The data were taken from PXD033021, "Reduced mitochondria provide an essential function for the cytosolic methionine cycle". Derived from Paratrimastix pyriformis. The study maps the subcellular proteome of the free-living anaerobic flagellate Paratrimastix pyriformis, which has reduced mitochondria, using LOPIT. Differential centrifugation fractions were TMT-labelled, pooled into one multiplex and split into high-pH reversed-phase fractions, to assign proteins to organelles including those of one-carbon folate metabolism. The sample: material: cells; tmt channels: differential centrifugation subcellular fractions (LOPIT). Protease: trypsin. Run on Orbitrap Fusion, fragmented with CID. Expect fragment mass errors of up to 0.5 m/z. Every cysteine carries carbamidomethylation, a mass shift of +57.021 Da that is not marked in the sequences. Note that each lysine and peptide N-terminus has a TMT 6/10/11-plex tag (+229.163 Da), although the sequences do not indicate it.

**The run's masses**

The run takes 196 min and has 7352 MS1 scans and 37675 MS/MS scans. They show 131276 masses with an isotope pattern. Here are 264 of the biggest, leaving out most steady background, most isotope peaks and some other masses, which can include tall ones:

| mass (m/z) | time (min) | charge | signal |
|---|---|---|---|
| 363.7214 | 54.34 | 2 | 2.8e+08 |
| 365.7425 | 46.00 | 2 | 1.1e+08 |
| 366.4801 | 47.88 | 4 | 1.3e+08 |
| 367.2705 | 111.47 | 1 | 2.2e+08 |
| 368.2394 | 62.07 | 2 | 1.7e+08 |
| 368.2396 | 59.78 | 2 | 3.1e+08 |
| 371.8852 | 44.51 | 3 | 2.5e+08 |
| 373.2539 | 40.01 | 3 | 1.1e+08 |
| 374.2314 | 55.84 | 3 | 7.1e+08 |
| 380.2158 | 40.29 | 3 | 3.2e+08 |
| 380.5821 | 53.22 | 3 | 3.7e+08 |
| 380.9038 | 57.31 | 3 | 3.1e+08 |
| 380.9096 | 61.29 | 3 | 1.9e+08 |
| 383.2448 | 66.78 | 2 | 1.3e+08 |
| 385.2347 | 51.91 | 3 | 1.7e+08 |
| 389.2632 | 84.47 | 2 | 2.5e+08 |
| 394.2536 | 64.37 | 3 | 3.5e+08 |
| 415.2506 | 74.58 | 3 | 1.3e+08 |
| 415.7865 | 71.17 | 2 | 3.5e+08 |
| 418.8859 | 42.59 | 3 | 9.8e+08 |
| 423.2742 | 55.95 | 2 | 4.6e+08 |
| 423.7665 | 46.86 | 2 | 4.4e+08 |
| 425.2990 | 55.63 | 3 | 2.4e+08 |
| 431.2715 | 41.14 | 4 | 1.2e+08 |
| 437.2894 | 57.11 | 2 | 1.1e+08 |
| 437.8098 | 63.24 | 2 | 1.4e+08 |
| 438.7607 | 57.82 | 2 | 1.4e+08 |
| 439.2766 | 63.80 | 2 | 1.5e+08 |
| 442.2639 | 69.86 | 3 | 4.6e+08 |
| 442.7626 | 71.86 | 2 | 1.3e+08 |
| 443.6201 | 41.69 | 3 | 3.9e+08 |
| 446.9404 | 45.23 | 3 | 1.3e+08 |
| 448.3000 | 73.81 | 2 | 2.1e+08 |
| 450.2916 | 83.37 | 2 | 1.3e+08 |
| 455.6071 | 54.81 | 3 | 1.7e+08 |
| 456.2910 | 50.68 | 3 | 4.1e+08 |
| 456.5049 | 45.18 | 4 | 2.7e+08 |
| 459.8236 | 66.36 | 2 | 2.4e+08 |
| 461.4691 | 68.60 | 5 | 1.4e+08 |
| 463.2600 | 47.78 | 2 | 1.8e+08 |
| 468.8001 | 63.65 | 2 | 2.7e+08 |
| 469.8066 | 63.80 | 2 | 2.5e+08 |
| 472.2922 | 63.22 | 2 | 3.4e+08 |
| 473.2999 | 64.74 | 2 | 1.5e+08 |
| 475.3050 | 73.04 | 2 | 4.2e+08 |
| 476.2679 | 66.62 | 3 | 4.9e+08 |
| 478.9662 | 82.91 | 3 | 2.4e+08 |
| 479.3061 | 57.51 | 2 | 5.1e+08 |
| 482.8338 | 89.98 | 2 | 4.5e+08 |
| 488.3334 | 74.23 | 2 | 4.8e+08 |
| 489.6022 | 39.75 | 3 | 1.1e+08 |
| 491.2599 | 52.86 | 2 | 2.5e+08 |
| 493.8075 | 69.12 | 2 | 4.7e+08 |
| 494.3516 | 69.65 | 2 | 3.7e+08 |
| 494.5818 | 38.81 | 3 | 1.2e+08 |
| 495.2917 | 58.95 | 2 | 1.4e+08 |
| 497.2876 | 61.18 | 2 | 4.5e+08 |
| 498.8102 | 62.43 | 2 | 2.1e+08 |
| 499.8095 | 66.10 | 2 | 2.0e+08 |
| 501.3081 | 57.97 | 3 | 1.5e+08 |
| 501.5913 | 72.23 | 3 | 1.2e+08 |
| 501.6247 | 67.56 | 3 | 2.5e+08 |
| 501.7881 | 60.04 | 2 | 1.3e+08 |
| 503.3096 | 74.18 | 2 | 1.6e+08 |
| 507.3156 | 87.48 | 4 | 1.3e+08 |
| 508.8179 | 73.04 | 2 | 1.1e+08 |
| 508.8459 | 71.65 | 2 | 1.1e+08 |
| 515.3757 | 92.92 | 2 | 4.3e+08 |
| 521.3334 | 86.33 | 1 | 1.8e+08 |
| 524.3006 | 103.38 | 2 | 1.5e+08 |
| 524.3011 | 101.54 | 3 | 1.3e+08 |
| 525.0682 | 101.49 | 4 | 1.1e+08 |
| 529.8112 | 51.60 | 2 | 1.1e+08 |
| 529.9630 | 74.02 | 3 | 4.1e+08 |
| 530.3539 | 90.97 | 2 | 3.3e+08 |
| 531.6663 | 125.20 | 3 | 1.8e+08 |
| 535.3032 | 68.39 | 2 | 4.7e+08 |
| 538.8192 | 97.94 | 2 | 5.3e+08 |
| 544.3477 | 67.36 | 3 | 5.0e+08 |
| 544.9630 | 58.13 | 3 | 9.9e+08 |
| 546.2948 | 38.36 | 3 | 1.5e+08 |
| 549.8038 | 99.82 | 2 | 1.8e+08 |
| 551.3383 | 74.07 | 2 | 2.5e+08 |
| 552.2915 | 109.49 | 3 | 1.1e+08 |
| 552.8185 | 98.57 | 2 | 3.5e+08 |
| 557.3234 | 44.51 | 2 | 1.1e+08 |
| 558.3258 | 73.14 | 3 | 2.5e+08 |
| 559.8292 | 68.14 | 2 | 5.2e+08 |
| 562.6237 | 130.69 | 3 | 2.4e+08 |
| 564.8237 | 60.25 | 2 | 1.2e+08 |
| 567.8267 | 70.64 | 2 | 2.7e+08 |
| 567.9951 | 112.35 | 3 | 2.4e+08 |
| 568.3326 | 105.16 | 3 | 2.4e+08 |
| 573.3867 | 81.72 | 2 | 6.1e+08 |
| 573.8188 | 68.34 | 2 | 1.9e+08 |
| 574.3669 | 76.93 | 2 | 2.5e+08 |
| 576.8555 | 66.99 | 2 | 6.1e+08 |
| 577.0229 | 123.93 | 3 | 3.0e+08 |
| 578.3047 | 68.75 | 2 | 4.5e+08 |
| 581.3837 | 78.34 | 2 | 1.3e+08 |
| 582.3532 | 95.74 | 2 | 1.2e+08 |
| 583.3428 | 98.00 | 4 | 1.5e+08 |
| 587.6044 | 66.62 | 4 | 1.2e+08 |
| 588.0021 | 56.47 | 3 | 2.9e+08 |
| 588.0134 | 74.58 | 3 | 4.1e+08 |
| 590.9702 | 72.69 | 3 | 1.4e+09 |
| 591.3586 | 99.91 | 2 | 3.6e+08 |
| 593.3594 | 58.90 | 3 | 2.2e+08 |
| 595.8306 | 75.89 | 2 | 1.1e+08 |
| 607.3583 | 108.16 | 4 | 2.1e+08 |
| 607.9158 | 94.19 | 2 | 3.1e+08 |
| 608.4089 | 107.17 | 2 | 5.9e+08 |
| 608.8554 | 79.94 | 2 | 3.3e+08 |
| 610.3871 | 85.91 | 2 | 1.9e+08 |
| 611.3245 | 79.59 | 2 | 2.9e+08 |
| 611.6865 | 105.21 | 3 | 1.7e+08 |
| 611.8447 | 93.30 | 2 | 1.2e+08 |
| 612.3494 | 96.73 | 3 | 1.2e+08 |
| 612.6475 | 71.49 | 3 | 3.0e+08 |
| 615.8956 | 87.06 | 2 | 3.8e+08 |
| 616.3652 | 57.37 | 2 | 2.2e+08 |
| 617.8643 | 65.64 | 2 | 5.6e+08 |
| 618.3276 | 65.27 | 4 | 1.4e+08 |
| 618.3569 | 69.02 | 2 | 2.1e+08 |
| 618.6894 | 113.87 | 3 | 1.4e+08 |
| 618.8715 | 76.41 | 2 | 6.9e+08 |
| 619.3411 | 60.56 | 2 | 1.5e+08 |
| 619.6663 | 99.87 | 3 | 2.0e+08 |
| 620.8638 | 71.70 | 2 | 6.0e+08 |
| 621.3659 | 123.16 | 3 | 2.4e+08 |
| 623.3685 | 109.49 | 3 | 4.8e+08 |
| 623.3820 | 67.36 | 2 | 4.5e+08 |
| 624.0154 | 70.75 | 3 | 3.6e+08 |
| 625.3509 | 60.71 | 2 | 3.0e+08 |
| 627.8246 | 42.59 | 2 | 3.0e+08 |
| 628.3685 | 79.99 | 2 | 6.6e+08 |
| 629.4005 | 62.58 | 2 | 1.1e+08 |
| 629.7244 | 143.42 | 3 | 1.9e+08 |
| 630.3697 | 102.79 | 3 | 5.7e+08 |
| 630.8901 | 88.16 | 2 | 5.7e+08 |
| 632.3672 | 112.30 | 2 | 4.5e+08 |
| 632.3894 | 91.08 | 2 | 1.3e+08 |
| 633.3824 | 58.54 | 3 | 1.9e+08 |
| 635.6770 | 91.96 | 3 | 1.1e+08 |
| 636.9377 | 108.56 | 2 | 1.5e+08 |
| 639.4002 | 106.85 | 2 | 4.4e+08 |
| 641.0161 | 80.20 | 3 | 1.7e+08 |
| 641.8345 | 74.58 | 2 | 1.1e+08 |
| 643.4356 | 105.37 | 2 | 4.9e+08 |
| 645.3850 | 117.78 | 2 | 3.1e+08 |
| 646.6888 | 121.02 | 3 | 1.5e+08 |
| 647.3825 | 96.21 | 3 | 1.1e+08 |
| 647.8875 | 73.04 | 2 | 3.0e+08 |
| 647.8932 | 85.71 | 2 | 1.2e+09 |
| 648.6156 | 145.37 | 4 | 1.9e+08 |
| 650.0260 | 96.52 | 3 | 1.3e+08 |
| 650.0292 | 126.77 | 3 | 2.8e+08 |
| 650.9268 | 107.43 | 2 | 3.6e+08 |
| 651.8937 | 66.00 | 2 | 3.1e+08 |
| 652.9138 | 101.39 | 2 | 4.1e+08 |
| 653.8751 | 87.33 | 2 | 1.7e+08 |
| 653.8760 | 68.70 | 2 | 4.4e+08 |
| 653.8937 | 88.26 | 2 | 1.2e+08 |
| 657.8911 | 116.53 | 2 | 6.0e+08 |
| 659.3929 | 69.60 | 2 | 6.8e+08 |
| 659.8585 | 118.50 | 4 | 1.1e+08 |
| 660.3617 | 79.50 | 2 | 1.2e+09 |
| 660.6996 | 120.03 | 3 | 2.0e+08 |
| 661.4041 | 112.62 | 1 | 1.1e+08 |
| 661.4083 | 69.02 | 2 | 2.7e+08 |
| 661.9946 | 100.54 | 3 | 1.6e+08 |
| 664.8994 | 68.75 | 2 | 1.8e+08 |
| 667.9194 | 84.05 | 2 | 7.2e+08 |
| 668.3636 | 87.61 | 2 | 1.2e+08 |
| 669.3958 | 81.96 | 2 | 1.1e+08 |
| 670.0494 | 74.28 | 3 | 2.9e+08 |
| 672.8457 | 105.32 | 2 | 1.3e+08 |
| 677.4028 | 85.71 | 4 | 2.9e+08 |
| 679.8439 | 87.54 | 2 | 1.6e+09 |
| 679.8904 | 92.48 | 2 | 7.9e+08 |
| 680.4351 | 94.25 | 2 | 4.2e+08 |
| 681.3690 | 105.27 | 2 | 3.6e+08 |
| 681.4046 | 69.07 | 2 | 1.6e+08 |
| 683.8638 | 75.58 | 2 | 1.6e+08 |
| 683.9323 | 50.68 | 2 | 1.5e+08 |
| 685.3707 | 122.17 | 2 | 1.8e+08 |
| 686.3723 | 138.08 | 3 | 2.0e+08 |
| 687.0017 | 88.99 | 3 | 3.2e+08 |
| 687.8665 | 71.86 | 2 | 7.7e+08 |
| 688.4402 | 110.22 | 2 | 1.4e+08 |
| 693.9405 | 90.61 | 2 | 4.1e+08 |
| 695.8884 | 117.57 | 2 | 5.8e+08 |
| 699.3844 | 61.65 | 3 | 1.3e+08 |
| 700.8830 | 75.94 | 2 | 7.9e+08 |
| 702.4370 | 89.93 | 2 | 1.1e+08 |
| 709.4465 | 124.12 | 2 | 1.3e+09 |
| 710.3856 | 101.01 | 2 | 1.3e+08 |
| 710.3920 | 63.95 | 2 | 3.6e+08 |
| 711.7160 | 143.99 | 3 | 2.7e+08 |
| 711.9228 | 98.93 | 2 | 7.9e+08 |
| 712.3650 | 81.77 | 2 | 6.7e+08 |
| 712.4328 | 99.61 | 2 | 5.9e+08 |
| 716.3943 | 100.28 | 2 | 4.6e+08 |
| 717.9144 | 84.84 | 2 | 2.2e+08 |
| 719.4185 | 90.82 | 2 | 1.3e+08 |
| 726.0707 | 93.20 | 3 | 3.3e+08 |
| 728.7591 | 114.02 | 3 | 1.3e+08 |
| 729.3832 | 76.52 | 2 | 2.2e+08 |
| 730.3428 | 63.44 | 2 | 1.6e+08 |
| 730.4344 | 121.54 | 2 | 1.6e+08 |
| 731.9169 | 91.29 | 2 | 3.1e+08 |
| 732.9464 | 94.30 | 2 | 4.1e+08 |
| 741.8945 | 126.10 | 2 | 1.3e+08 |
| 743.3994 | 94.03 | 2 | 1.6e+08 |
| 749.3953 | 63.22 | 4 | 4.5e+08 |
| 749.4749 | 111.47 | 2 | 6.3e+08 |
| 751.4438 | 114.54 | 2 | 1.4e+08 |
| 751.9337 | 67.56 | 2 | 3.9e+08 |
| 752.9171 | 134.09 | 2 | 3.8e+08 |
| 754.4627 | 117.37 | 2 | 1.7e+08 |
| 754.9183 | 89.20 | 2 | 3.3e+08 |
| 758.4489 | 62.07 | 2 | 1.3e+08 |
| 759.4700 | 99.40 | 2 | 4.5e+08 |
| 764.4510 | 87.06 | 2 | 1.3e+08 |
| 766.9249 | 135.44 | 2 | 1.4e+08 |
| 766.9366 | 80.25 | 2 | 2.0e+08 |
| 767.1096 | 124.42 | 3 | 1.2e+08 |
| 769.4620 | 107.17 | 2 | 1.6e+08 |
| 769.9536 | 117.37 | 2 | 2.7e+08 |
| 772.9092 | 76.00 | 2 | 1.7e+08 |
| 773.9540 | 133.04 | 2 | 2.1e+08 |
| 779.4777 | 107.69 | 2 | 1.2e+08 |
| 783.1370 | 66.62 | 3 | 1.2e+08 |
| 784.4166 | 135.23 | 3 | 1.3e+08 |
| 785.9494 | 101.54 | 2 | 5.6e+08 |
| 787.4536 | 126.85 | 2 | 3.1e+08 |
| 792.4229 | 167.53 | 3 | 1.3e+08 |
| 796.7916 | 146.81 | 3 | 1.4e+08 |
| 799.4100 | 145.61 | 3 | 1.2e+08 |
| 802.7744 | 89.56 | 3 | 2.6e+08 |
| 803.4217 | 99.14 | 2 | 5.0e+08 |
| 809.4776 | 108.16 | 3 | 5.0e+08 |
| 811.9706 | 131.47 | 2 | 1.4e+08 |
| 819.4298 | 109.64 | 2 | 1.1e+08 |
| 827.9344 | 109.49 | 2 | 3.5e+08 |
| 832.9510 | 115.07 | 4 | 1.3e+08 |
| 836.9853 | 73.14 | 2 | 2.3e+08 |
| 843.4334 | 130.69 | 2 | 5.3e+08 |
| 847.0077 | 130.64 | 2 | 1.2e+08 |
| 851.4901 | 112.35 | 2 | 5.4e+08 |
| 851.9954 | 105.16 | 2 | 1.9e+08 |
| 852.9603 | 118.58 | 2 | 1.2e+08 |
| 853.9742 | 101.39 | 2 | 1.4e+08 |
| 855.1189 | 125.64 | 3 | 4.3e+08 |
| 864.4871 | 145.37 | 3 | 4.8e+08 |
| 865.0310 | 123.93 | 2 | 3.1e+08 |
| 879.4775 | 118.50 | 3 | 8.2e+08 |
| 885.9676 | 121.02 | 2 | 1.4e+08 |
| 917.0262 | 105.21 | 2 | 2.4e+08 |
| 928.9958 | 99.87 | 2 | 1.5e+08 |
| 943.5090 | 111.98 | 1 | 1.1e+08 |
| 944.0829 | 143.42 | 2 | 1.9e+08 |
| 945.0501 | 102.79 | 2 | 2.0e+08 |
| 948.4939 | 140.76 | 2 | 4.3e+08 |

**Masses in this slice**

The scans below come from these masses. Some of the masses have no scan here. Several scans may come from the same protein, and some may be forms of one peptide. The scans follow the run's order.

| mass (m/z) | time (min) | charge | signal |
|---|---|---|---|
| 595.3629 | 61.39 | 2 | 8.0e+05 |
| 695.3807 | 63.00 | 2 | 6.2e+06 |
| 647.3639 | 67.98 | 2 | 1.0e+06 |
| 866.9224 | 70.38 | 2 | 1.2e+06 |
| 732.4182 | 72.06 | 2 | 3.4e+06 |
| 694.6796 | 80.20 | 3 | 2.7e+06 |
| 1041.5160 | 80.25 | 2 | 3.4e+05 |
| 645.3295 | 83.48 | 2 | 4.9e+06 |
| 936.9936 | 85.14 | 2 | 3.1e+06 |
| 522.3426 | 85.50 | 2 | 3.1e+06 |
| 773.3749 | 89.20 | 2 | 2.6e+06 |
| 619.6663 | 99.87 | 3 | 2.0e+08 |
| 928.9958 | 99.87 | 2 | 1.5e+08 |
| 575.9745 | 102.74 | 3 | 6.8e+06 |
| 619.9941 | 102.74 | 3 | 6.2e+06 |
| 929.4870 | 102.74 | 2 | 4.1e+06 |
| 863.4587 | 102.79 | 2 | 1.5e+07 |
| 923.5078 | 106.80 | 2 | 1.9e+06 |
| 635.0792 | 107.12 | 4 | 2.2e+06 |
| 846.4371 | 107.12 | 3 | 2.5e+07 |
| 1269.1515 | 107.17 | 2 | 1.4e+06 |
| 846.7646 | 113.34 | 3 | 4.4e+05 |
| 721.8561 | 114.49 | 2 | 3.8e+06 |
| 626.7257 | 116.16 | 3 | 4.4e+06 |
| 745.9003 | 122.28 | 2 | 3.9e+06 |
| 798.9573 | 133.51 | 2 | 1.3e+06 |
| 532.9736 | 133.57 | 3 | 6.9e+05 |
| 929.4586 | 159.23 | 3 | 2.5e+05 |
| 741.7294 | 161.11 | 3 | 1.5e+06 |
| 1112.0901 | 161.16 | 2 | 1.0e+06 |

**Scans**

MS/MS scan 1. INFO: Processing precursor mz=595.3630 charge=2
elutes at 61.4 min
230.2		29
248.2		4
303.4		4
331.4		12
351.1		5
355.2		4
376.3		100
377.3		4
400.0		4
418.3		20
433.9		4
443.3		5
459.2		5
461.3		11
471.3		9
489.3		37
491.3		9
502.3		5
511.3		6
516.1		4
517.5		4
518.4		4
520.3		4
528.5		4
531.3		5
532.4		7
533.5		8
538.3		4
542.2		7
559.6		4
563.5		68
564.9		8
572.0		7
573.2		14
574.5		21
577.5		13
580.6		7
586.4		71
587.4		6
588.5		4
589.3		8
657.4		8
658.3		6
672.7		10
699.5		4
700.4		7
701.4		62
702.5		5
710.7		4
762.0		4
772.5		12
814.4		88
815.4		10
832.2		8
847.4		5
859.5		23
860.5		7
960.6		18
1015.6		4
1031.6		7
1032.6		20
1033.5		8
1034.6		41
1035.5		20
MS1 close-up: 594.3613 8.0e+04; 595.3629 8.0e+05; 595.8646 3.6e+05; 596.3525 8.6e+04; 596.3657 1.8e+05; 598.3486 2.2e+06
Labelled peaks:
- y1 +K, 376.3
- y2 +D, 491.3
- y4 +PL, 701.4
- y5 +A, 772.5
- y6 +S, 859.5
- b1 +T, 331.4
- b2 +S, 418.3
- b3 +A, 489.3
- b5 +PL, 699.5
- b6 +D, 814.4
- b3-H2O, 471.3
- a3, 461.3
- y1 iso1, 377.3
- y4 iso1, 702.5
- b6 iso1, 815.4
- y6 iso1, 860.5
Call: TSAPLDK 99%

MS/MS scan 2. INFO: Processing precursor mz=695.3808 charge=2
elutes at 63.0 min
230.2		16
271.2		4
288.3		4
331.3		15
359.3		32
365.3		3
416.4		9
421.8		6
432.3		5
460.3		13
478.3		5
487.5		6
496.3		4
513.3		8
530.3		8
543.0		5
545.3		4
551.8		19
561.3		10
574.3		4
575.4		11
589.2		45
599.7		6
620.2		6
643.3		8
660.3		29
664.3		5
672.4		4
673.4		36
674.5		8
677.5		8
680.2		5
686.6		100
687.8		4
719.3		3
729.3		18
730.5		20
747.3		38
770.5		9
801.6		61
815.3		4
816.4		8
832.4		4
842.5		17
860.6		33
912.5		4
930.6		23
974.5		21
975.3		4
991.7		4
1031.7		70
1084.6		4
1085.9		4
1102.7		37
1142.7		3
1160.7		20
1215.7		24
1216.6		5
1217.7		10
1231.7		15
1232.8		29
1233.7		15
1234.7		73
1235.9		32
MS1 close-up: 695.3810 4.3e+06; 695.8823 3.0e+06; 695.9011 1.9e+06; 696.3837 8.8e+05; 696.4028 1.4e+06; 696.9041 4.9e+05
Labelled peaks:
- y2 +IR, 288.3
- y3 +Q, 416.4
- y4 +N, 530.3
- y6 +SL, 730.5
- y7 +A, 801.6
- y8 +E, 930.6
- y9 +T, 1031.7
- b1 +E, 359.3
- b2 +T, 460.3
- b3 +E, 589.2
- b4 +A, 660.3
- b5 +S, 747.3
- b6 +L, 860.6
- b7 +N, 974.5
- b8 +Q, 1102.7
- b9 +I, 1215.7
- y2-NH3, 271.2
- y4-NH3, 513.3
- y8-H2O, 912.5
- b5-H2O, 729.3
- b6-H2O, 842.5
- b8-H2O, 1084.6
- a1, 331.3
- a2, 432.3
- a3, 561.3
- a6, 832.4
- precursor-H2O 2+, 686.6
- b7 iso1, 975.3
- b9 iso1, 1216.6
Call: ETEASLNQIR 99%

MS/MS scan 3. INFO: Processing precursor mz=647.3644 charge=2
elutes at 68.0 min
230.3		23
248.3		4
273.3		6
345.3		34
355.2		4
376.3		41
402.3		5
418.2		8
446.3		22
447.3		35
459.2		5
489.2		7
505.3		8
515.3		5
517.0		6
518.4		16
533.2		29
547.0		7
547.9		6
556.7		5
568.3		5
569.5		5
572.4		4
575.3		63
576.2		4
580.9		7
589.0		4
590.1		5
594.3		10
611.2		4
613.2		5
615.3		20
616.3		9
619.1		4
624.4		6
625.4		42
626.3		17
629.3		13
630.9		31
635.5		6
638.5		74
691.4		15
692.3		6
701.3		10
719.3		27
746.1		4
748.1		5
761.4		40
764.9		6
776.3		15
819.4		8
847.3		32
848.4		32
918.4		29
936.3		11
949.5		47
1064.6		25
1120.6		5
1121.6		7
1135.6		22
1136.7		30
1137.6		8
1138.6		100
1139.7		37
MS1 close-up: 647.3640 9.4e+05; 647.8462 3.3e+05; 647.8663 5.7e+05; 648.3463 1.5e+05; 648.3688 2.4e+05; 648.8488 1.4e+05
Labelled peaks:
- y1 +K, 376.3
- y2 +A, 447.3
- y3 +A, 518.4
- y4 +G, 575.3
- y5 +W, 761.4
- y6 +S, 848.4
- y7 +T, 949.5
- b1 +D, 345.3
- b2 +T, 446.3
- b3 +S, 533.2
- b4 +W, 719.3
- b5 +G, 776.3
- b6 +A, 847.3
- b7 +A, 918.4
- b3-H2O, 515.3
- b4-H2O, 701.3
- a2, 418.2
- a3, 505.3
- a4, 691.4
- a6, 819.4
- precursor-H2O 2+, 638.5
- y4 iso1, 576.2
Call: DTSWGAAK 99%

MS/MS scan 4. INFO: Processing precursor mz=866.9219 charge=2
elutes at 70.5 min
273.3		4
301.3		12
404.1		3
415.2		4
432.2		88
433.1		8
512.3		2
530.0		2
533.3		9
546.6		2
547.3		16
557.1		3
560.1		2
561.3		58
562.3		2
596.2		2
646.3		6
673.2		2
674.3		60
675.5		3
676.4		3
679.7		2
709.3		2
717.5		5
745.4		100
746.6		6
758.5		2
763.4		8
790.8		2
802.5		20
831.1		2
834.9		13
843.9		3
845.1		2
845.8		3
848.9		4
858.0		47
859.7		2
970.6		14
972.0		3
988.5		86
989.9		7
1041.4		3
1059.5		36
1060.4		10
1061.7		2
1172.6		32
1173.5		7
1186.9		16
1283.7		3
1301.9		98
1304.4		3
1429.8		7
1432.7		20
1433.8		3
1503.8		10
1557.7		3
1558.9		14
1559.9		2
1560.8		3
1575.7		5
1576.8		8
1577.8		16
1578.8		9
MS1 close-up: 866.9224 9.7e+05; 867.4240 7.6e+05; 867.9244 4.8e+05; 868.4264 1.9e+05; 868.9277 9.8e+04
Labelled peaks:
- y5, 547.3
- y7 +SE, 763.4
- y9 +PQ, 988.5
- y10 +A, 1059.5
- y11 +I, 1172.6
- y13 +ME, 1432.7
- b1 +A, 301.3
- b3 +ME, 561.3
- b4 +I, 674.3
- b5 +A, 745.4
- b7 +PQ, 970.6
- b9 +SE, 1186.9
- b12 +DGA, 1429.8
- b13 +E, 1558.9
- y10-H2O, 1041.4
- a1, 273.3
- a2, 404.1
- a3, 533.3
- a4, 646.3
- a5, 717.5
- y4 or b2, 432.2
- y12 or b10, 1301.9
- precursor-H2O 2+, 858.0
- b3 iso1, 562.3
- b4 iso1, 675.5
- y10 iso1, 1060.4
- y11 iso1, 1173.5
- y13 iso1, 1433.8
- b13 iso1, 1559.9
Call: AMEIAPQSEDGAER 99%

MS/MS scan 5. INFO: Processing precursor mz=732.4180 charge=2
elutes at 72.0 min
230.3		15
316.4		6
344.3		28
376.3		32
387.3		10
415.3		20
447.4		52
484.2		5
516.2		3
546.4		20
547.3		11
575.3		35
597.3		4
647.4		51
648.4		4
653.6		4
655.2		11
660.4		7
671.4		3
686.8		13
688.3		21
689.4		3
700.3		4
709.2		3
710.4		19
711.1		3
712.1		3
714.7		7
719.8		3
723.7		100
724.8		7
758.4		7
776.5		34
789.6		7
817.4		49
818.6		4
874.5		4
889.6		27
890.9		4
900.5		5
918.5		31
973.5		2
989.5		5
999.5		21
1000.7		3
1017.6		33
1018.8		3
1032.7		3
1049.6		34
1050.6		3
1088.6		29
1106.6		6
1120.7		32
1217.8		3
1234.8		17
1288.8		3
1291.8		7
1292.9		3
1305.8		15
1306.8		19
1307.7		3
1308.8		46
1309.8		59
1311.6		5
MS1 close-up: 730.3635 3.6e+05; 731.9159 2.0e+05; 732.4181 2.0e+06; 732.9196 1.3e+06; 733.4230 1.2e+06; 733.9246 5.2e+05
Labelled peaks:
- y1 +K, 376.3
- y2 +A, 447.4
- y3 +V, 546.4
- y4 +T, 647.4
- y5 +E, 776.5
- y6 +L, 889.6
- y7 +C, 1049.6
- y8 +A, 1120.7
- b1 +N, 344.3
- b2 +A, 415.3
- b3 +C, 575.3
- b4 +L, 688.3
- b5 +E, 817.4
- b6 +T, 918.5
- b7 +V, 1017.6
- b8 +A, 1088.6
- y5-H2O, 758.4
- y7-NH3, 1032.7
- b4-NH3, 671.4
- b6-H2O, 900.5
- b7-H2O, 999.5
- a1, 316.4
- a2, 387.3
- a4, 660.4
- precursor-H2O 2+, 723.7
- y4 iso1, 648.4
- b4 iso1, 689.4
- b5 iso1, 818.6
- b7-H2O iso1, 1000.7
- y7 iso1, 1050.6
Call: NACLETVAK 99%

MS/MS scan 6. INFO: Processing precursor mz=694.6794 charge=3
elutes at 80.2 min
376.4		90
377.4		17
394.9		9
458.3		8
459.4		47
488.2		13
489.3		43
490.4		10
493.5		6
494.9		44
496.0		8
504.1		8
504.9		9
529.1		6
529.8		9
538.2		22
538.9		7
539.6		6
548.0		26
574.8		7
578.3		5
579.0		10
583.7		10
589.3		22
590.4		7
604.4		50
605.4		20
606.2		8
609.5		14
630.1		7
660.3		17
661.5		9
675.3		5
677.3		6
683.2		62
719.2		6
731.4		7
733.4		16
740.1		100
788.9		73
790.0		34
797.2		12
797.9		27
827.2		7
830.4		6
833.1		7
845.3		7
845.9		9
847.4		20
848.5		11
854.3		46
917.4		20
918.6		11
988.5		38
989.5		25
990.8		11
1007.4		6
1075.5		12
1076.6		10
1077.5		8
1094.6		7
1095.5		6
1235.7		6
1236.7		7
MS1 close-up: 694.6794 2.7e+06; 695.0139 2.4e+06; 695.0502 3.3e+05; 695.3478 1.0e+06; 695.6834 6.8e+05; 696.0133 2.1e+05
Labelled peaks:
- y1 +K, 376.4
- y2 +L, 489.3
- y3 +D, 604.4
- y4 +E, 733.4
- y5 +N, 847.4
- y6 +C, 1007.4
- y7 +S, 1094.6
- y7 2+, 548.0
- y8 2+ +A, 583.7
- b2 +EV, 458.3
- b3 +M, 589.3
- b4 +A, 660.3
- b5 2+ +Q, 394.9
- b6 +E, 917.4
- b6 2+, 459.4
- b7 +A, 988.5
- b7 2+, 494.9
- b8 +S, 1075.5
- b8 2+, 538.2
- b9 +C, 1235.7
- b10 2+ +N, 675.3
- b11 2+ +E, 740.1
- b13 2+ +DL, 854.3
- y5-NH3, 830.4
- y1 iso1, 377.4
- y2 iso1, 490.4
- b3 iso1, 590.4
- y3 iso1, 605.4
- b4 iso1, 661.5
- y5 iso1, 848.5
- b6 iso1, 918.6
- b7 iso1, 989.5
- b8 iso1, 1076.6
- y7 iso1, 1095.5
Call: EVMAQEASCNEDLK 99%

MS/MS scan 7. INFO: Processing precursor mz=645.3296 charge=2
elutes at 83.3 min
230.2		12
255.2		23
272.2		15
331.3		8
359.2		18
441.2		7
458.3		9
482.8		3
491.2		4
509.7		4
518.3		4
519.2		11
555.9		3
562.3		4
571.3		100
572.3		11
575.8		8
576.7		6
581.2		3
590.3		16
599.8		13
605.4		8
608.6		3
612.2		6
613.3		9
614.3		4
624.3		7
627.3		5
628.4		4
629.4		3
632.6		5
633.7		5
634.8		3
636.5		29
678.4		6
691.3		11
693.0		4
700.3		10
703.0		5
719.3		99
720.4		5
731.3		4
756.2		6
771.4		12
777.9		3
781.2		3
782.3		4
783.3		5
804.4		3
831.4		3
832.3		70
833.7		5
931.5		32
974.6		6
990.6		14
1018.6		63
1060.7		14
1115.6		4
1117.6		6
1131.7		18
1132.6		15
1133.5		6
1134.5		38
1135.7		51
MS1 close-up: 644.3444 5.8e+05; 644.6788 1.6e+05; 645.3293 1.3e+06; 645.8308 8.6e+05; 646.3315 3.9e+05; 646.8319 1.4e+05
Labelled peaks:
- y2 +PR, 272.2
- y3 +W, 458.3
- y4 +L, 571.3
- y5 +E, 700.3
- y6 +A, 771.4
- y7 +C, 931.5
- b1 +E, 359.2
- b2 +C, 519.2
- b3 +A, 590.3
- b4 +E, 719.3
- b5 +L, 832.3
- b6 +W, 1018.6
- b7 +P, 1115.6
- y2-NH3, 255.2
- y3-NH3, 441.2
- a1, 331.3
- a2, 491.2
- a3, 562.3
- a4, 691.3
- a5, 804.4
- precursor-H2O 2+, 636.5
- b4 iso1, 720.4
Call: ECAELWPR 99%

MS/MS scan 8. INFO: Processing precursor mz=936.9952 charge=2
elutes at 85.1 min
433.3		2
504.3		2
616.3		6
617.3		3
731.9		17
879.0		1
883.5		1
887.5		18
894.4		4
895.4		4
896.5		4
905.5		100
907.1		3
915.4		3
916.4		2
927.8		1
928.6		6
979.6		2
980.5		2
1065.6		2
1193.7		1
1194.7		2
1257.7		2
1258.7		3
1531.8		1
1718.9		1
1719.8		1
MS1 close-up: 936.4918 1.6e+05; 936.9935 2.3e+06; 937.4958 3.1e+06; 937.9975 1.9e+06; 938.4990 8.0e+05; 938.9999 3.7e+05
Labelled peaks:
- y2 +GK, 433.3
- y3 +A, 504.3
- y7, 979.6
- b4, 616.3
- b6 +YD, 894.4
- b4 iso1, 617.3
Call: LTGDYDTM(ox)QVAGK 90%

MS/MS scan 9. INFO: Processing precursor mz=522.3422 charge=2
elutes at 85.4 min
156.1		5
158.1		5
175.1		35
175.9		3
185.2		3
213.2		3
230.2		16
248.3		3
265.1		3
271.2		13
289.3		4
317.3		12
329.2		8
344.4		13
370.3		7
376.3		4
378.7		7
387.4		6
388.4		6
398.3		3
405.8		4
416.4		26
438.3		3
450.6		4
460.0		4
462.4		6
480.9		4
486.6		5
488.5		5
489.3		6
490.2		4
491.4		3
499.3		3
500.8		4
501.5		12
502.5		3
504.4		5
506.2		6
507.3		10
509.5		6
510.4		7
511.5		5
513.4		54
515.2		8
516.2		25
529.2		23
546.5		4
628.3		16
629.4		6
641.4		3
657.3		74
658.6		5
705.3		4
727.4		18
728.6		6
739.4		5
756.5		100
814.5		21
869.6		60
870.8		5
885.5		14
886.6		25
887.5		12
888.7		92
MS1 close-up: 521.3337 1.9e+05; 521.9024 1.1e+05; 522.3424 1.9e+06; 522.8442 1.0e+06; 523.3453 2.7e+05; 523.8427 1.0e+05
Labelled peaks:
- y1 +R, 175.1
- y3 +VI, 387.4
- y4 +Q, 515.2
- y5 +L, 628.3
- y6 +V, 727.4
- b1 +S, 317.3
- b2 +V, 416.4
- b3 +L, 529.2
- b4 +Q, 657.3
- b5 +V, 756.5
- b6 +I, 869.6
- y1-NH3, 158.1
- y2-NH3, 271.2
- b2-H2O, 398.3
- b5-NH3, 739.4
- a2, 388.4
- a3, 501.5
- precursor-H2O 2+, 513.4
- y6 iso1, 728.6
- b6 iso1, 870.8
Call: SVLQVIR 99%

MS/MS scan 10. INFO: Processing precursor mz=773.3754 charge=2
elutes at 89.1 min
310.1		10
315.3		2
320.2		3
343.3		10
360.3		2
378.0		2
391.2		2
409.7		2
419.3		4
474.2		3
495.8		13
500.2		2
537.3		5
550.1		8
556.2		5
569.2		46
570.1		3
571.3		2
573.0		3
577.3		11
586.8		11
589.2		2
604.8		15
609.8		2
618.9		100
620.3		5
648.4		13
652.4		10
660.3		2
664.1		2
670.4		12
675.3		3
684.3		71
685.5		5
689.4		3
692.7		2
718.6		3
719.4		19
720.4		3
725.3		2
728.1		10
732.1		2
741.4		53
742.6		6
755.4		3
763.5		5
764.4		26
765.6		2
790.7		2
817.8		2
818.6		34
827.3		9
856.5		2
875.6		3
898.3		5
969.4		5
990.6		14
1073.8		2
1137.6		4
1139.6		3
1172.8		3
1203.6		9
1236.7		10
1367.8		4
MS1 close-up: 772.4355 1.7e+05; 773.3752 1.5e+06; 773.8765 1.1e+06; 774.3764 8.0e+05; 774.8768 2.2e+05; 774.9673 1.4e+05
Labelled peaks:
- y2 +MC, 310.1
- y4 +M(ox)V, 556.2
- y6 +GD, 728.1
- y7 +V, 827.3
- y8 +A, 898.3
- y9 +A, 969.4
- y11 +PH, 1203.6
- b1 +L, 343.3
- b3 +PH, 577.3
- b4 +A, 648.4
- b5 +A, 719.4
- b6 +V, 818.6
- b7 +G, 875.6
- b8 +D, 990.6
- b8 2+, 495.8
- b9 +M(ox), 1137.6
- b9 2+, 569.2
- b10 +V, 1236.7
- b10 2+, 618.9
- b11 +M, 1367.8
- b11 2+, 684.3
- y3-H2O, 391.2
- a1, 315.3
- a4, 620.3
- precursor-H2O 2+, 764.4
- b5 iso1, 720.4
Call: LPHAAVGDM(ox)VMC 99%

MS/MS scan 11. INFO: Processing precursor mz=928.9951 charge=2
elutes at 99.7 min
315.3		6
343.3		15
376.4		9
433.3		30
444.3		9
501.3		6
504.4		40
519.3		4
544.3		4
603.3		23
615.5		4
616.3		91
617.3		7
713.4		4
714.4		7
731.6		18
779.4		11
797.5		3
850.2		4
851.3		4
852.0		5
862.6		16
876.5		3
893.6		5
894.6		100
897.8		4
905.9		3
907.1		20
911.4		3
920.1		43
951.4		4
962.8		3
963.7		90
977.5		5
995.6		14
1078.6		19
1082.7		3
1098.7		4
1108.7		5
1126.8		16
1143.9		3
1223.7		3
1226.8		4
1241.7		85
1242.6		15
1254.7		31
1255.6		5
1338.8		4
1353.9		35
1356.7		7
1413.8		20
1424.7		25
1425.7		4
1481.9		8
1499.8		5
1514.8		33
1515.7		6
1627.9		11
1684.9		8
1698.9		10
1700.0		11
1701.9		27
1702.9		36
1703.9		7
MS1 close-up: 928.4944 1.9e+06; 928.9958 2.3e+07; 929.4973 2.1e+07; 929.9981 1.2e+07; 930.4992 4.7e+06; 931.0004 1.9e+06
Relative to scan 8, the neutral mass is about 16.00 Da lighter. Recurring here: scan 8's b4, b6, y2 and y3. Moved by the same mass: that scan's y7 to 963.7.
Labelled peaks:
- y1 +K, 376.4
- y2 +G, 433.3
- y3 +A, 504.4
- y4 +V, 603.3
- y5 +Q, 731.6
- y6 +M, 862.6
- y7 +T, 963.7
- y8 +D, 1078.6
- y9 +Y, 1241.7
- y10 +D, 1356.7
- y11 +G, 1413.8
- y12 +T, 1514.8
- b1 +L, 343.3
- b2 +T, 444.3
- b3 +G, 501.3
- b4 +D, 616.3
- b5 +Y, 779.4
- b6 +D, 894.6
- b7 +T, 995.6
- b8 +M, 1126.8
- b9 +Q, 1254.7
- b10 +V, 1353.9
- b11 +A, 1424.7
- b12 +G, 1481.9
- y5-H2O, 713.4
- y5-NH3, 714.4
- y9-H2O, 1223.7
- y10-H2O, 1338.8
- b6-H2O, 876.5
- b7-H2O, 977.5
- b8-H2O, 1108.7
- a1, 315.3
- a8, 1098.7
- precursor-H2O 2+, 920.1
- b4 iso1, 617.3
- y9 iso1, 1242.6
- b9 iso1, 1255.6
- b11 iso1, 1425.7
- y12 iso1, 1515.7
Call: LTGDYDTMQVAGK 99%

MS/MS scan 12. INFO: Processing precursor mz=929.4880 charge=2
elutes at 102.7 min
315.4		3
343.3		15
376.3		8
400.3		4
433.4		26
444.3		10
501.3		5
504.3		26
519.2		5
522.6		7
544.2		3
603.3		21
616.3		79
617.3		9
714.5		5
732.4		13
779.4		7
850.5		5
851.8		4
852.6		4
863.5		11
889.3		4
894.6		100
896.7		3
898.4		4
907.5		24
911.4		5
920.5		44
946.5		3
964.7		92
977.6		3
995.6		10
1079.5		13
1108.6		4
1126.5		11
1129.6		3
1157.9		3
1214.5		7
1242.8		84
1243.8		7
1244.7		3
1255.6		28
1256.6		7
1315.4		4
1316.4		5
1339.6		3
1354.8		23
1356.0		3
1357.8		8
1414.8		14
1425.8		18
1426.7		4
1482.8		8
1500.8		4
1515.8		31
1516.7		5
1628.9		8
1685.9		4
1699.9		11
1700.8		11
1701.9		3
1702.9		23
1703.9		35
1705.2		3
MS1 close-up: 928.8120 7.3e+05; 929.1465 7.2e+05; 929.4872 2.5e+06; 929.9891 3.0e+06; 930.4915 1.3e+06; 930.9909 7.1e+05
Compared with scan 11, the neutral mass is about 0.99 Da heavier. Shared peaks include that scan's b5, b6, b7, b8, y1, y2, y3 and y4.
Labelled peaks:
- y1 +K, 376.3
- y2 +G, 433.4
- y3 +A, 504.3
- y4 +V, 603.3
- y5 +Q(deam), 732.4
- y6 +M, 863.5
- y7 +T, 964.7
- y8 +D, 1079.5
- y9 +Y, 1242.8
- y10 +D, 1357.8
- y11 +G, 1414.8
- y12 +T, 1515.8
- b1 +L, 343.3
- b2 +T, 444.3
- b3 +G, 501.3
- b4 +D, 616.3
- b5 +Y, 779.4
- b6 +D, 894.6
- b7 +T, 995.6
- b8 +M, 1126.5
- b9 +Q(deam), 1255.6
- b10 +V, 1354.8
- b11 +A, 1425.8
- b12 +G, 1482.8
- y5-H2O, 714.5
- y7-H2O, 946.5
- y10-H2O, 1339.6
- b7-H2O, 977.6
- b8-H2O, 1108.6
- a1, 315.4
- precursor-H2O 2+, 920.5
- b4 iso1, 617.3
- y9 iso1, 1243.8
- b9 iso1, 1256.6
- b11 iso1, 1426.7
- y12 iso1, 1516.7
Call: LTGDYDTMQ(deam)VAGK 99%

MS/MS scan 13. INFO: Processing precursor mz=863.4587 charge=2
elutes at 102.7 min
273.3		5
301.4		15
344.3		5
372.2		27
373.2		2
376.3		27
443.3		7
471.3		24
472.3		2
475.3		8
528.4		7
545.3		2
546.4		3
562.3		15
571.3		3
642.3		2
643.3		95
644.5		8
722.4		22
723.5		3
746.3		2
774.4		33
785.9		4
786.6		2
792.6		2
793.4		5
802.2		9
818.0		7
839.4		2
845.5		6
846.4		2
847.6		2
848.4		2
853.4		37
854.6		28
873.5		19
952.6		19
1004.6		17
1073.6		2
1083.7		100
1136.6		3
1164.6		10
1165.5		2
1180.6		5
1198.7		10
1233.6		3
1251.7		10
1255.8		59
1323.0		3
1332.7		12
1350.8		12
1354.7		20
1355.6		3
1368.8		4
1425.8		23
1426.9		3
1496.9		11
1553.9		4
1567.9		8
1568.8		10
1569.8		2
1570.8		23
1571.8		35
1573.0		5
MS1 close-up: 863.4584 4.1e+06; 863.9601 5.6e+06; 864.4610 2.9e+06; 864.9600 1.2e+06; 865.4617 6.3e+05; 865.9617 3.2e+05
Labelled peaks:
- y1 +K, 376.3
- y2 +V, 475.3
- y3 +S, 562.3
- y4 +C, 722.4
- y5 +M, 853.4
- y6 +V, 952.6
- y7 +M, 1083.7
- y8 +D, 1198.7
- y9 +G, 1255.8
- y10 +V, 1354.7
- y11 +A, 1425.8
- b1 +A, 301.4
- b2 +A, 372.2
- b3 +V, 471.3
- b4 +G, 528.4
- b5 +D, 643.3
- b6 +M, 774.4
- b7 +V, 873.5
- b8 +M, 1004.6
- b9 +C, 1164.6
- b10 +S, 1251.7
- b11 +V, 1350.8
- y8-H2O, 1180.6
- b10-H2O, 1233.6
- b11-H2O, 1332.7
- a1, 273.3
- a2, 344.3
- a3, 443.3
- a7, 845.5
- a9, 1136.6
- b2 iso1, 373.2
- b3 iso1, 472.3
- b5 iso1, 644.5
- y4 iso1, 723.5
- b9 iso1, 1165.5
- y10 iso1, 1355.6
- y11 iso1, 1426.9
Call: AAVGDMVMCSVK 99%

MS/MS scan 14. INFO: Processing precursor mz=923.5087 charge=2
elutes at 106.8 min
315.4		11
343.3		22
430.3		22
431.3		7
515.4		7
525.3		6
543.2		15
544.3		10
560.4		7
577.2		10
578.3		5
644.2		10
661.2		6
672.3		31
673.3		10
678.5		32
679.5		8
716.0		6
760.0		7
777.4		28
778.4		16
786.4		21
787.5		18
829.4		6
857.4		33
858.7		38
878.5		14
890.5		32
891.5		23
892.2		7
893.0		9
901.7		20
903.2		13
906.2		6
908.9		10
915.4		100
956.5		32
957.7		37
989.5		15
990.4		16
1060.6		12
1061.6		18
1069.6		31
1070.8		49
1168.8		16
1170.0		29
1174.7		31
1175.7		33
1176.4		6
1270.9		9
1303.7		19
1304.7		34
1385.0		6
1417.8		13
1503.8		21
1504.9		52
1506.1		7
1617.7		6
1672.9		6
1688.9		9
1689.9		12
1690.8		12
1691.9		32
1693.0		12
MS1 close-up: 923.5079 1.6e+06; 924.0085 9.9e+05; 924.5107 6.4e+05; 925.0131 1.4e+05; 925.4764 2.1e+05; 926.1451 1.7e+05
Labelled peaks:
- y4, 577.2
- y5 +T, 678.5
- y6 +V, 777.4
- y7 +I, 890.5
- y8 +V, 989.5
- y9 +A, 1060.6
- y10 +N, 1174.7
- y11 +E, 1303.7
- y13 +SI, 1503.8
- b1 +L, 343.3
- b2 +S, 430.3
- b3 +I, 543.2
- b4 +E, 672.3
- b5 +N, 786.4
- b6 +A, 857.4
- b7 +V, 956.5
- b8 +I, 1069.6
- b9 +V, 1168.8
- y5-NH3, 661.2
- b3-H2O, 525.3
- a1, 315.4
- a3, 515.4
- a6, 829.4
- precursor-NH3 2+, 915.4
- b2 iso1, 431.3
- b4 iso1, 673.3
- y5 iso1, 679.5
- y6 iso1, 778.4
- y7 iso1, 891.5
Call: LSIENAVIVTNCQR 99%

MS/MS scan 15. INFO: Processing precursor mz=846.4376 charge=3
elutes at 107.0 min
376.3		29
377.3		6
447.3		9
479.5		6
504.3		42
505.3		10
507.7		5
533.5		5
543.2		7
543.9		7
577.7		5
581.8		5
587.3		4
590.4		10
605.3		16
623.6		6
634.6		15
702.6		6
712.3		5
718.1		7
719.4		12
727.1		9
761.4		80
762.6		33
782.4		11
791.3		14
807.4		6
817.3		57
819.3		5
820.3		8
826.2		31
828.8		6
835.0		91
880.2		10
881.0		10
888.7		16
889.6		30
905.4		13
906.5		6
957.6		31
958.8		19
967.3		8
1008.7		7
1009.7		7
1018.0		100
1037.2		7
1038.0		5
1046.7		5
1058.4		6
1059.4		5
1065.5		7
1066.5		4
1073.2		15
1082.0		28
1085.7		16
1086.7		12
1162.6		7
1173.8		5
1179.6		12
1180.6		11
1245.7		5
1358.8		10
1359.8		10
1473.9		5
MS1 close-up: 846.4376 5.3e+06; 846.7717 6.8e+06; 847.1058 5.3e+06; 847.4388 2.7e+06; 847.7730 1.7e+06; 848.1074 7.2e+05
Labelled peaks:
- y1 +K, 376.3
- y2 +A, 447.3
- y3 +G, 504.3
- y4 +T, 605.3
- y5 +N, 719.4
- y7 +AD, 905.4
- y8 +C, 1065.5
- y9 +N, 1179.6
- y9 2+, 590.4
- y11 2+ +CI, 727.1
- y13 2+ +GA, 791.3
- y15 2+ +PV, 888.7
- b5, 761.4
- b7 +PV, 957.6
- b9 +GA, 1085.7
- b10 +C, 1245.7
- b11 +I, 1358.8
- b13 2+ +NC, 817.3
- b16 2+ +ADN, 967.3
- b19 2+ +TGA, 1082.0
- y4-H2O, 587.3
- y9-NH3, 1162.6
- y1 iso1, 377.3
- y3 iso1, 505.3
- y7 iso1, 906.5
- y8 iso1, 1066.5
- b9 iso1, 1086.7
- y9 iso1, 1180.6
- b11 iso1, 1359.8
Call: ITM(ox)GLPVGACINCADNTGAK 99%

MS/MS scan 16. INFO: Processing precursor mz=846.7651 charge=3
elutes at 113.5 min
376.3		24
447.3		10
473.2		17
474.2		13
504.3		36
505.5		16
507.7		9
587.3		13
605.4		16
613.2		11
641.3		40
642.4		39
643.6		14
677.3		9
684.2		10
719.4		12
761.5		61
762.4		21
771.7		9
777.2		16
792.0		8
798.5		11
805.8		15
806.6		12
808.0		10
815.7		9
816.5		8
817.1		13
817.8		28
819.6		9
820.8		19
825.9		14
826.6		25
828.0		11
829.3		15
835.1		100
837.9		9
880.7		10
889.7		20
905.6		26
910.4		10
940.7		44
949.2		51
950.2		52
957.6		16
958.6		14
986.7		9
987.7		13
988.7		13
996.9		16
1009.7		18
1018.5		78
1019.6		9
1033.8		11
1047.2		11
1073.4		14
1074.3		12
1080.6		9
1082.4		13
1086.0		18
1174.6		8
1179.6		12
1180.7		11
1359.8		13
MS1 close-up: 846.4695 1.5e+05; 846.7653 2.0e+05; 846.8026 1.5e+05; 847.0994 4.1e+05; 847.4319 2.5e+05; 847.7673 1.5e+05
Relative to scan 15, the neutral mass is about 0.98 Da heavier. The peaks in common include scan 15's b5, b7, y1, y2, y3, y4, y5 and y7.
Labelled peaks:
- y1 +K, 376.3
- y2 +A, 447.3
- y3 +G, 504.3
- y4 +T, 605.4
- y5 +N, 719.4
- y7 +AD, 905.6
- y15 2+, 889.7
- b5, 761.5
- b7 +PV, 957.6
- b15 2+, 910.4
- b17 2+ +NT, 1018.5
- y3 iso1, 505.5
- b5 iso1, 762.4
Call: ITM(ox)GLPVGACIN(deam)CADNTGAK 80%

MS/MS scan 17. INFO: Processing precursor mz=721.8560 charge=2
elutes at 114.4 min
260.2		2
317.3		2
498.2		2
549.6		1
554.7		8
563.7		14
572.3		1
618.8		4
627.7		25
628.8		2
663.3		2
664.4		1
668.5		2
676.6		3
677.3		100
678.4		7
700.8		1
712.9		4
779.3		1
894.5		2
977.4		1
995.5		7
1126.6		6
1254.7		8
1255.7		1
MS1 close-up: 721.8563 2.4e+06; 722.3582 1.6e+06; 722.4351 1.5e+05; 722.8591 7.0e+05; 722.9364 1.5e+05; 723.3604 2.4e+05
Against scan 11, the neutral mass is about 414.28 Da lighter. The peaks in common include scan 11's b6, b7, b8 and b9. Moved by the same mass: that scan's y5 to 317.3 (y3 here).
Labelled peaks:
- y3 +QVA, 317.3
- b6, 894.5
- b7 +T, 995.5
- b8 +M, 1126.6
- b9 +Q, 1254.7
- precursor-H2O 2+, 712.9
- b9 iso1, 1255.7
Call: LTGDYDTMQVA 90%

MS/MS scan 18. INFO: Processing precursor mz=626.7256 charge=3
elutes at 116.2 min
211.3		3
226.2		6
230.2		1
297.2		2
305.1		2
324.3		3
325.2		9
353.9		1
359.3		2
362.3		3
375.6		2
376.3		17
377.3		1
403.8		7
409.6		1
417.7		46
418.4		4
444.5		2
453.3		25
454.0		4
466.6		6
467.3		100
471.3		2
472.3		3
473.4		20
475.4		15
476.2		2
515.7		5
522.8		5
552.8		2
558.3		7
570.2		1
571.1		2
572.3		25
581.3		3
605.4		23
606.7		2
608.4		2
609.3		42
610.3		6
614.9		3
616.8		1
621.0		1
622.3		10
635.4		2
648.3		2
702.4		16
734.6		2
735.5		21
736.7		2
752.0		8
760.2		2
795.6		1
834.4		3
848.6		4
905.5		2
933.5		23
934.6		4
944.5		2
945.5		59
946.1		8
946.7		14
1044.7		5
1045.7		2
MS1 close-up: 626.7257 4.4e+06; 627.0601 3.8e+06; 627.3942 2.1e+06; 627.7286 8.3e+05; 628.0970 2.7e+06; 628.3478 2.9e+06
Labelled peaks:
- y1 +K, 376.3
- y2 +V, 475.4
- y3 +F, 622.3
- y4 +I, 735.5
- y5 +I, 848.6
- y6 +P, 945.5
- y6 2+, 473.4
- y7 +V, 1044.7
- y7 2+, 522.8
- y9 2+ +PQ, 635.4
- b2 +EL, 472.3
- b3 +H, 609.3
- b5 +PQ, 834.4
- b5 2+, 417.7
- b6 +V, 933.5
- b6 2+, 467.3
- b7 2+ +P, 515.7
- b8 2+ +I, 572.3
- b10 2+ +IF, 702.4
- b11 2+ +V, 752.0
- y3-NH3, 605.4
- a3, 581.3
- y1 iso1, 377.3
- y2 iso1, 476.2
- b3 iso1, 610.3
- b6 iso1, 934.6
- y7 iso1, 1045.7
Call: ELHPQVPIIFVK 99%

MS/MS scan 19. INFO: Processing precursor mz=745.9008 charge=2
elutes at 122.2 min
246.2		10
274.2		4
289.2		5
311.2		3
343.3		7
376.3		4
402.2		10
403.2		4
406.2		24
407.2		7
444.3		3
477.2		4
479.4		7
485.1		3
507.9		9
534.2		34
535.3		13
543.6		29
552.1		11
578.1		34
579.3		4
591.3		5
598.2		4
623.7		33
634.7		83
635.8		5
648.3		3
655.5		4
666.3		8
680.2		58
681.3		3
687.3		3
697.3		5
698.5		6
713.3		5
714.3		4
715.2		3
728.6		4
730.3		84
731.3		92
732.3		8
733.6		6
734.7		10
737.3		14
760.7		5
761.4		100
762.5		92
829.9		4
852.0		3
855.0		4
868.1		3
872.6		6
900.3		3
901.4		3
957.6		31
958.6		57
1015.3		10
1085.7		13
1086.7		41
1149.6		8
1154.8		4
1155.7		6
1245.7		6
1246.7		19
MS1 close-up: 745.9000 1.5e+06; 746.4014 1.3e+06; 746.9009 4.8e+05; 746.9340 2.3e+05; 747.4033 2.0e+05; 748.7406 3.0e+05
Against scan 15, the neutral mass is about 1046.50 Da lighter. Recurring here: scan 15's b5, b7, b9 and b10.
Labelled peaks:
- y2 +IN, 246.2
- y3 +C, 406.2
- y4 +A, 477.2
- y5 +G, 534.2
- y7 +PV, 730.3
- b1 +I, 343.3
- b2 +T, 444.3
- b3 +M(ox), 591.3
- b4 +G, 648.3
- b5 +L, 761.4
- b7 +PV, 957.6
- b9 +GA, 1085.7
- b10 +C, 1245.7
- y7-NH3, 713.3
- y3 iso1, 407.2
- y5 iso1, 535.3
Call: ITM(ox)GLPVGACIN 99%

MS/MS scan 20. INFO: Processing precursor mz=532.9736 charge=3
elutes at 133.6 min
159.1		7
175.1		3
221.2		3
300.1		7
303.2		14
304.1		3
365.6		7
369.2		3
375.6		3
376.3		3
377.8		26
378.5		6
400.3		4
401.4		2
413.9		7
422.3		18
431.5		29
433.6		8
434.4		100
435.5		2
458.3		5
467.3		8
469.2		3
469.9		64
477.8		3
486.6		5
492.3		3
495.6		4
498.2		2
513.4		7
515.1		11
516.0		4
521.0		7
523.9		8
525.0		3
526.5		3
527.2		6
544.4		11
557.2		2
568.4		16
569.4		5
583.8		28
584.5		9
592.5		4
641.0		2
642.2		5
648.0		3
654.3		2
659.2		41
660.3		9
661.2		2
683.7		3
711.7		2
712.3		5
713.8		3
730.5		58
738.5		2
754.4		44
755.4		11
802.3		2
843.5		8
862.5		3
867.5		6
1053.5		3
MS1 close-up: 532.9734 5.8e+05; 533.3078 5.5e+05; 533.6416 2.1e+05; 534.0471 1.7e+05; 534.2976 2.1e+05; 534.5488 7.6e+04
Labelled peaks:
- y1 +R, 175.1
- y2 +Q, 303.2
- y3 +Q, 431.5
- y4 +L, 544.4
- y5 +D, 659.2
- y6 +A, 730.5
- y7 +L, 843.5
- y7 2+, 422.3
- y8 2+ +W, 515.1
- b2 +GL, 400.3
- b4 +PA, 568.4
- b5 +W, 754.4
- b5 2+, 377.8
- b6 +L, 867.5
- b6 2+, 434.4
- b7 2+ +A, 469.9
- b8 +D, 1053.5
- b9 2+ +L, 583.8
- immonium W, 159.1
- b4 iso1, 569.4
- y5 iso1, 660.3
- b5 iso1, 755.4
Call: GLPAWLADLQQR 99%

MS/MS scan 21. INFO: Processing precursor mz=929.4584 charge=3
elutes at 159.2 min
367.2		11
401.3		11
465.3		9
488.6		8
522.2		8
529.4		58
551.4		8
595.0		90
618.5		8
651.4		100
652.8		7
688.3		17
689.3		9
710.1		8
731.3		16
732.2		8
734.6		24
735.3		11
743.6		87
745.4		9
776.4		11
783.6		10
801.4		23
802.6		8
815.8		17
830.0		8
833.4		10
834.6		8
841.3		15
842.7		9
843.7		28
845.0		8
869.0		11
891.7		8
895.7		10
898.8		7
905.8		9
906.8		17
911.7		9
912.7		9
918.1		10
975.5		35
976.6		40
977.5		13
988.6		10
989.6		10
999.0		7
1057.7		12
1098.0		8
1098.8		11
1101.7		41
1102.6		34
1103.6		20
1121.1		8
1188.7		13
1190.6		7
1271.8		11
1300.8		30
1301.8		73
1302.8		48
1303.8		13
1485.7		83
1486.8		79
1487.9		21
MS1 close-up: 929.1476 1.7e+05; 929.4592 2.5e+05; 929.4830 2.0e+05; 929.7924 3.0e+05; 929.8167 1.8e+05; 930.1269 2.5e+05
Labelled peaks:
- y4, 522.2
- y5 +E, 651.4
- y12, 1485.7
- y12 2+, 743.6
- b4, 688.3
- b5 +I, 801.4
- b7 +QQ, 1057.7
- b7 2+, 529.4
- b8 +M, 1188.7
- b8 2+, 595.0
- b9 +I, 1301.8
- y12-H2O 2+, 734.6
- y18-H2O 2+, 1098.8
- b5-H2O, 783.6
- b4 iso1, 689.3
- b9 iso1, 1302.8
- y12 iso1, 1486.8
Call: TIEDIQQMIPENFEMSELYAR 90%

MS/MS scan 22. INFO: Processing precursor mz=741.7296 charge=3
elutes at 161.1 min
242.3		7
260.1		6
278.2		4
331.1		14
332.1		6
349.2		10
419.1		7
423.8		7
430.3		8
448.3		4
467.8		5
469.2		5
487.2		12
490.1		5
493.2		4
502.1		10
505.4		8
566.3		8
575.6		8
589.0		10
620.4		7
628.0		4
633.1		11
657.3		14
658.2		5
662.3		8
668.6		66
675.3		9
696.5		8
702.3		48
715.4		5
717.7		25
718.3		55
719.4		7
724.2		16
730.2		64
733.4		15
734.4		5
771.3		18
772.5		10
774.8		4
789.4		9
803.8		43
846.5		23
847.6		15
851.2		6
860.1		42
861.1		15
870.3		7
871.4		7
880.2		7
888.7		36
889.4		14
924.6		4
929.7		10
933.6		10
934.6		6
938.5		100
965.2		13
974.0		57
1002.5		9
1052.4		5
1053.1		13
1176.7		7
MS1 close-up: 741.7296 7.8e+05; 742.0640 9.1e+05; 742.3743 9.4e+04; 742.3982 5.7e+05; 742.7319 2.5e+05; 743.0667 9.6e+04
Labelled peaks:
- y3 +GTT, 278.2
- y4 +A, 349.2
- y5 +V, 448.3
- y6 +G, 505.4
- y8 +GL, 675.3
- y9 +N, 789.4
- b3 +LNY, 620.4
- b4 +L, 733.4
- b5 +L, 846.5
- b6 +S, 933.6
- b9 2+ +SED, 633.1
- b10 2+ +A, 668.6
- b11 2+ +V, 718.3
- b12 2+ +N, 774.8
- b13 2+ +G, 803.8
- b14 2+ +L, 860.1
- b15 2+ +G, 888.7
- b16 2+ +V, 938.5
- b17 2+ +A, 974.0
- y3-H2O, 260.1
- y4-H2O, 331.1
- y5-H2O, 430.3
- y6-H2O, 487.2
- y8-H2O, 657.3
- y9-H2O, 771.3
- b4-H2O, 715.4
- b18 2+ or b7-H2O, 1002.5
- y8-H2O iso1, 658.2
- b4 iso1, 734.4
- y9-H2O iso1, 772.5
- b5 iso1, 847.6
- b6 iso1, 934.6
Call: LNYLLSSEDAVNGLGVAGTT 99%

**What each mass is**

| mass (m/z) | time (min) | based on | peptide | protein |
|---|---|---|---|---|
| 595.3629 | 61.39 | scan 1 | TSAPLDK | Dynein heavy chain 17 (A0ABQ8UEL3) |
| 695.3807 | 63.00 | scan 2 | ETEASLNQIR | Dynein heavy chain 17 (A0ABQ8UEL3) |
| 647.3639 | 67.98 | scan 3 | DTSWGAAK | Dynein heavy chain 17 (A0ABQ8UEL3) |
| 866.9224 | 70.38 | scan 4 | AMEIAPQSEDGAER | Dynein heavy chain 17 (A0ABQ8UEL3) |
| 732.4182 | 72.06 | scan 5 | NACLETVAK | peptidylprolyl isomerase (A0ABQ8USL5) |
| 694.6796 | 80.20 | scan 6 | EVMAQEASCNEDLK | Dynein heavy chain 17 (A0ABQ8UEL3) |
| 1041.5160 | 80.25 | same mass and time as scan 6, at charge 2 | EVMAQEASCNEDLK | Dynein heavy chain 17 (A0ABQ8UEL3) |
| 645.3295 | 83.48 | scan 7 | ECAELWPR | 60S ribosomal protein L23 (A0ABQ8UN69) |
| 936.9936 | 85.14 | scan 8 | LTGDYDTM(ox)QVAGK | 60S ribosomal protein L25 (A0ABQ8UET1) |
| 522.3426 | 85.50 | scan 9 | SVLQVIR | Dynein heavy chain 17 (A0ABQ8UEL3) |
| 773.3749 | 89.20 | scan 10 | LPHAAVGDM(ox)VMC | 60S ribosomal protein L23 (A0ABQ8UN69) |
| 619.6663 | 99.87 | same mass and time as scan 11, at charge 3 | LTGDYDTMQVAGK | 60S ribosomal protein L25 (A0ABQ8UET1) |
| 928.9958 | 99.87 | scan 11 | LTGDYDTMQVAGK | 60S ribosomal protein L25 (A0ABQ8UET1) |
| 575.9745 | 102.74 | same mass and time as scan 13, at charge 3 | AAVGDMVMCSVK | 60S ribosomal protein L23 (A0ABQ8UN69) |
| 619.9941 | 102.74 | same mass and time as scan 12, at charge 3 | LTGDYDTMQ(deam)VAGK | 60S ribosomal protein L25 (A0ABQ8UET1) |
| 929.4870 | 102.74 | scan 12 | LTGDYDTMQ(deam)VAGK | 60S ribosomal protein L25 (A0ABQ8UET1) |
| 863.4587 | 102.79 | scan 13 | AAVGDMVMCSVK | 60S ribosomal protein L23 (A0ABQ8UN69) |
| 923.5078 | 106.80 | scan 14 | LSIENAVIVTNCQR | Dynein heavy chain 17 (A0ABQ8UEL3) |
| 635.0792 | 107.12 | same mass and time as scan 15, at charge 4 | ITM(ox)GLPVGACINCADNTGAK | 60S ribosomal protein L23 (A0ABQ8UN69) |
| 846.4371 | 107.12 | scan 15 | ITM(ox)GLPVGACINCADNTGAK | 60S ribosomal protein L23 (A0ABQ8UN69) |
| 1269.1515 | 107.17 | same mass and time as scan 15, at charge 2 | ITM(ox)GLPVGACINCADNTGAK | 60S ribosomal protein L23 (A0ABQ8UN69) |
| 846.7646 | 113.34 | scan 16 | ITM(ox)GLPVGACIN(deam)CADNTGAK (uncertain) | 60S ribosomal protein L23 (A0ABQ8UN69), if the peptide is right |
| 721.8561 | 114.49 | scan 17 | LTGDYDTMQVA | 60S ribosomal protein L25 (A0ABQ8UET1) |
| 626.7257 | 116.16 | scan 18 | ELHPQVPIIFVK | Dynein heavy chain 17 (A0ABQ8UEL3) |
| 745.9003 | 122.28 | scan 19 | ITM(ox)GLPVGACIN | 60S ribosomal protein L23 (A0ABQ8UN69) |
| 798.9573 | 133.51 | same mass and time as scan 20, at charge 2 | GLPAWLADLQQR | Dynein heavy chain 17 (A0ABQ8UEL3) |
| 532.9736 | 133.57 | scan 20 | GLPAWLADLQQR | Dynein heavy chain 17 (A0ABQ8UEL3) |
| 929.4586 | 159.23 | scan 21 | TIEDIQQMIPENFEMSELYAR | Dynein heavy chain 17 (A0ABQ8UEL3) |
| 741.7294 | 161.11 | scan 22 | LNYLLSSEDAVNGLGVAGTT | peptidylprolyl isomerase (A0ABQ8USL5) |
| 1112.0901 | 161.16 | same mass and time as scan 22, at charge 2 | LNYLLSSEDAVNGLGVAGTT | peptidylprolyl isomerase (A0ABQ8USL5) |

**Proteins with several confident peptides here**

- Scans 1, 2, 3, 4, 6, 9, 14, 18, 20 and 21: 10 peptides of Dynein heavy chain 17 (PAPYR_7802, A0ABQ8UEL3). These scans cover residues 2884-2890, 3365-3378, 3432-3439, 3672-3685, 3889-3898, 3923-3936, 4574-4594, 4666-4677, 4717-4723 and 4772-4783 of its 4837 residues.
- Scans 5 and 22: 2 peptides of peptidylprolyl isomerase (PAPYR_4128, A0ABQ8USL5). These scans cover residues 277-285 and 316-335 of its 656 residues.
- Scans 7, 10, 13, 15 and 19: 5 peptides of 60S ribosomal protein L23 (PAPYR_3987, A0ABQ8UN69). These scans cover residues 398-417, 434-448 and 506-513 of its 522 residues. Scan 16 may belong here too.
- Scans 8, 11, 12 and 17: 2 peptides of 60S ribosomal protein L25 (PAPYR_9730, A0ABQ8UET1). These scans cover residues 114-126 of its 130 residues.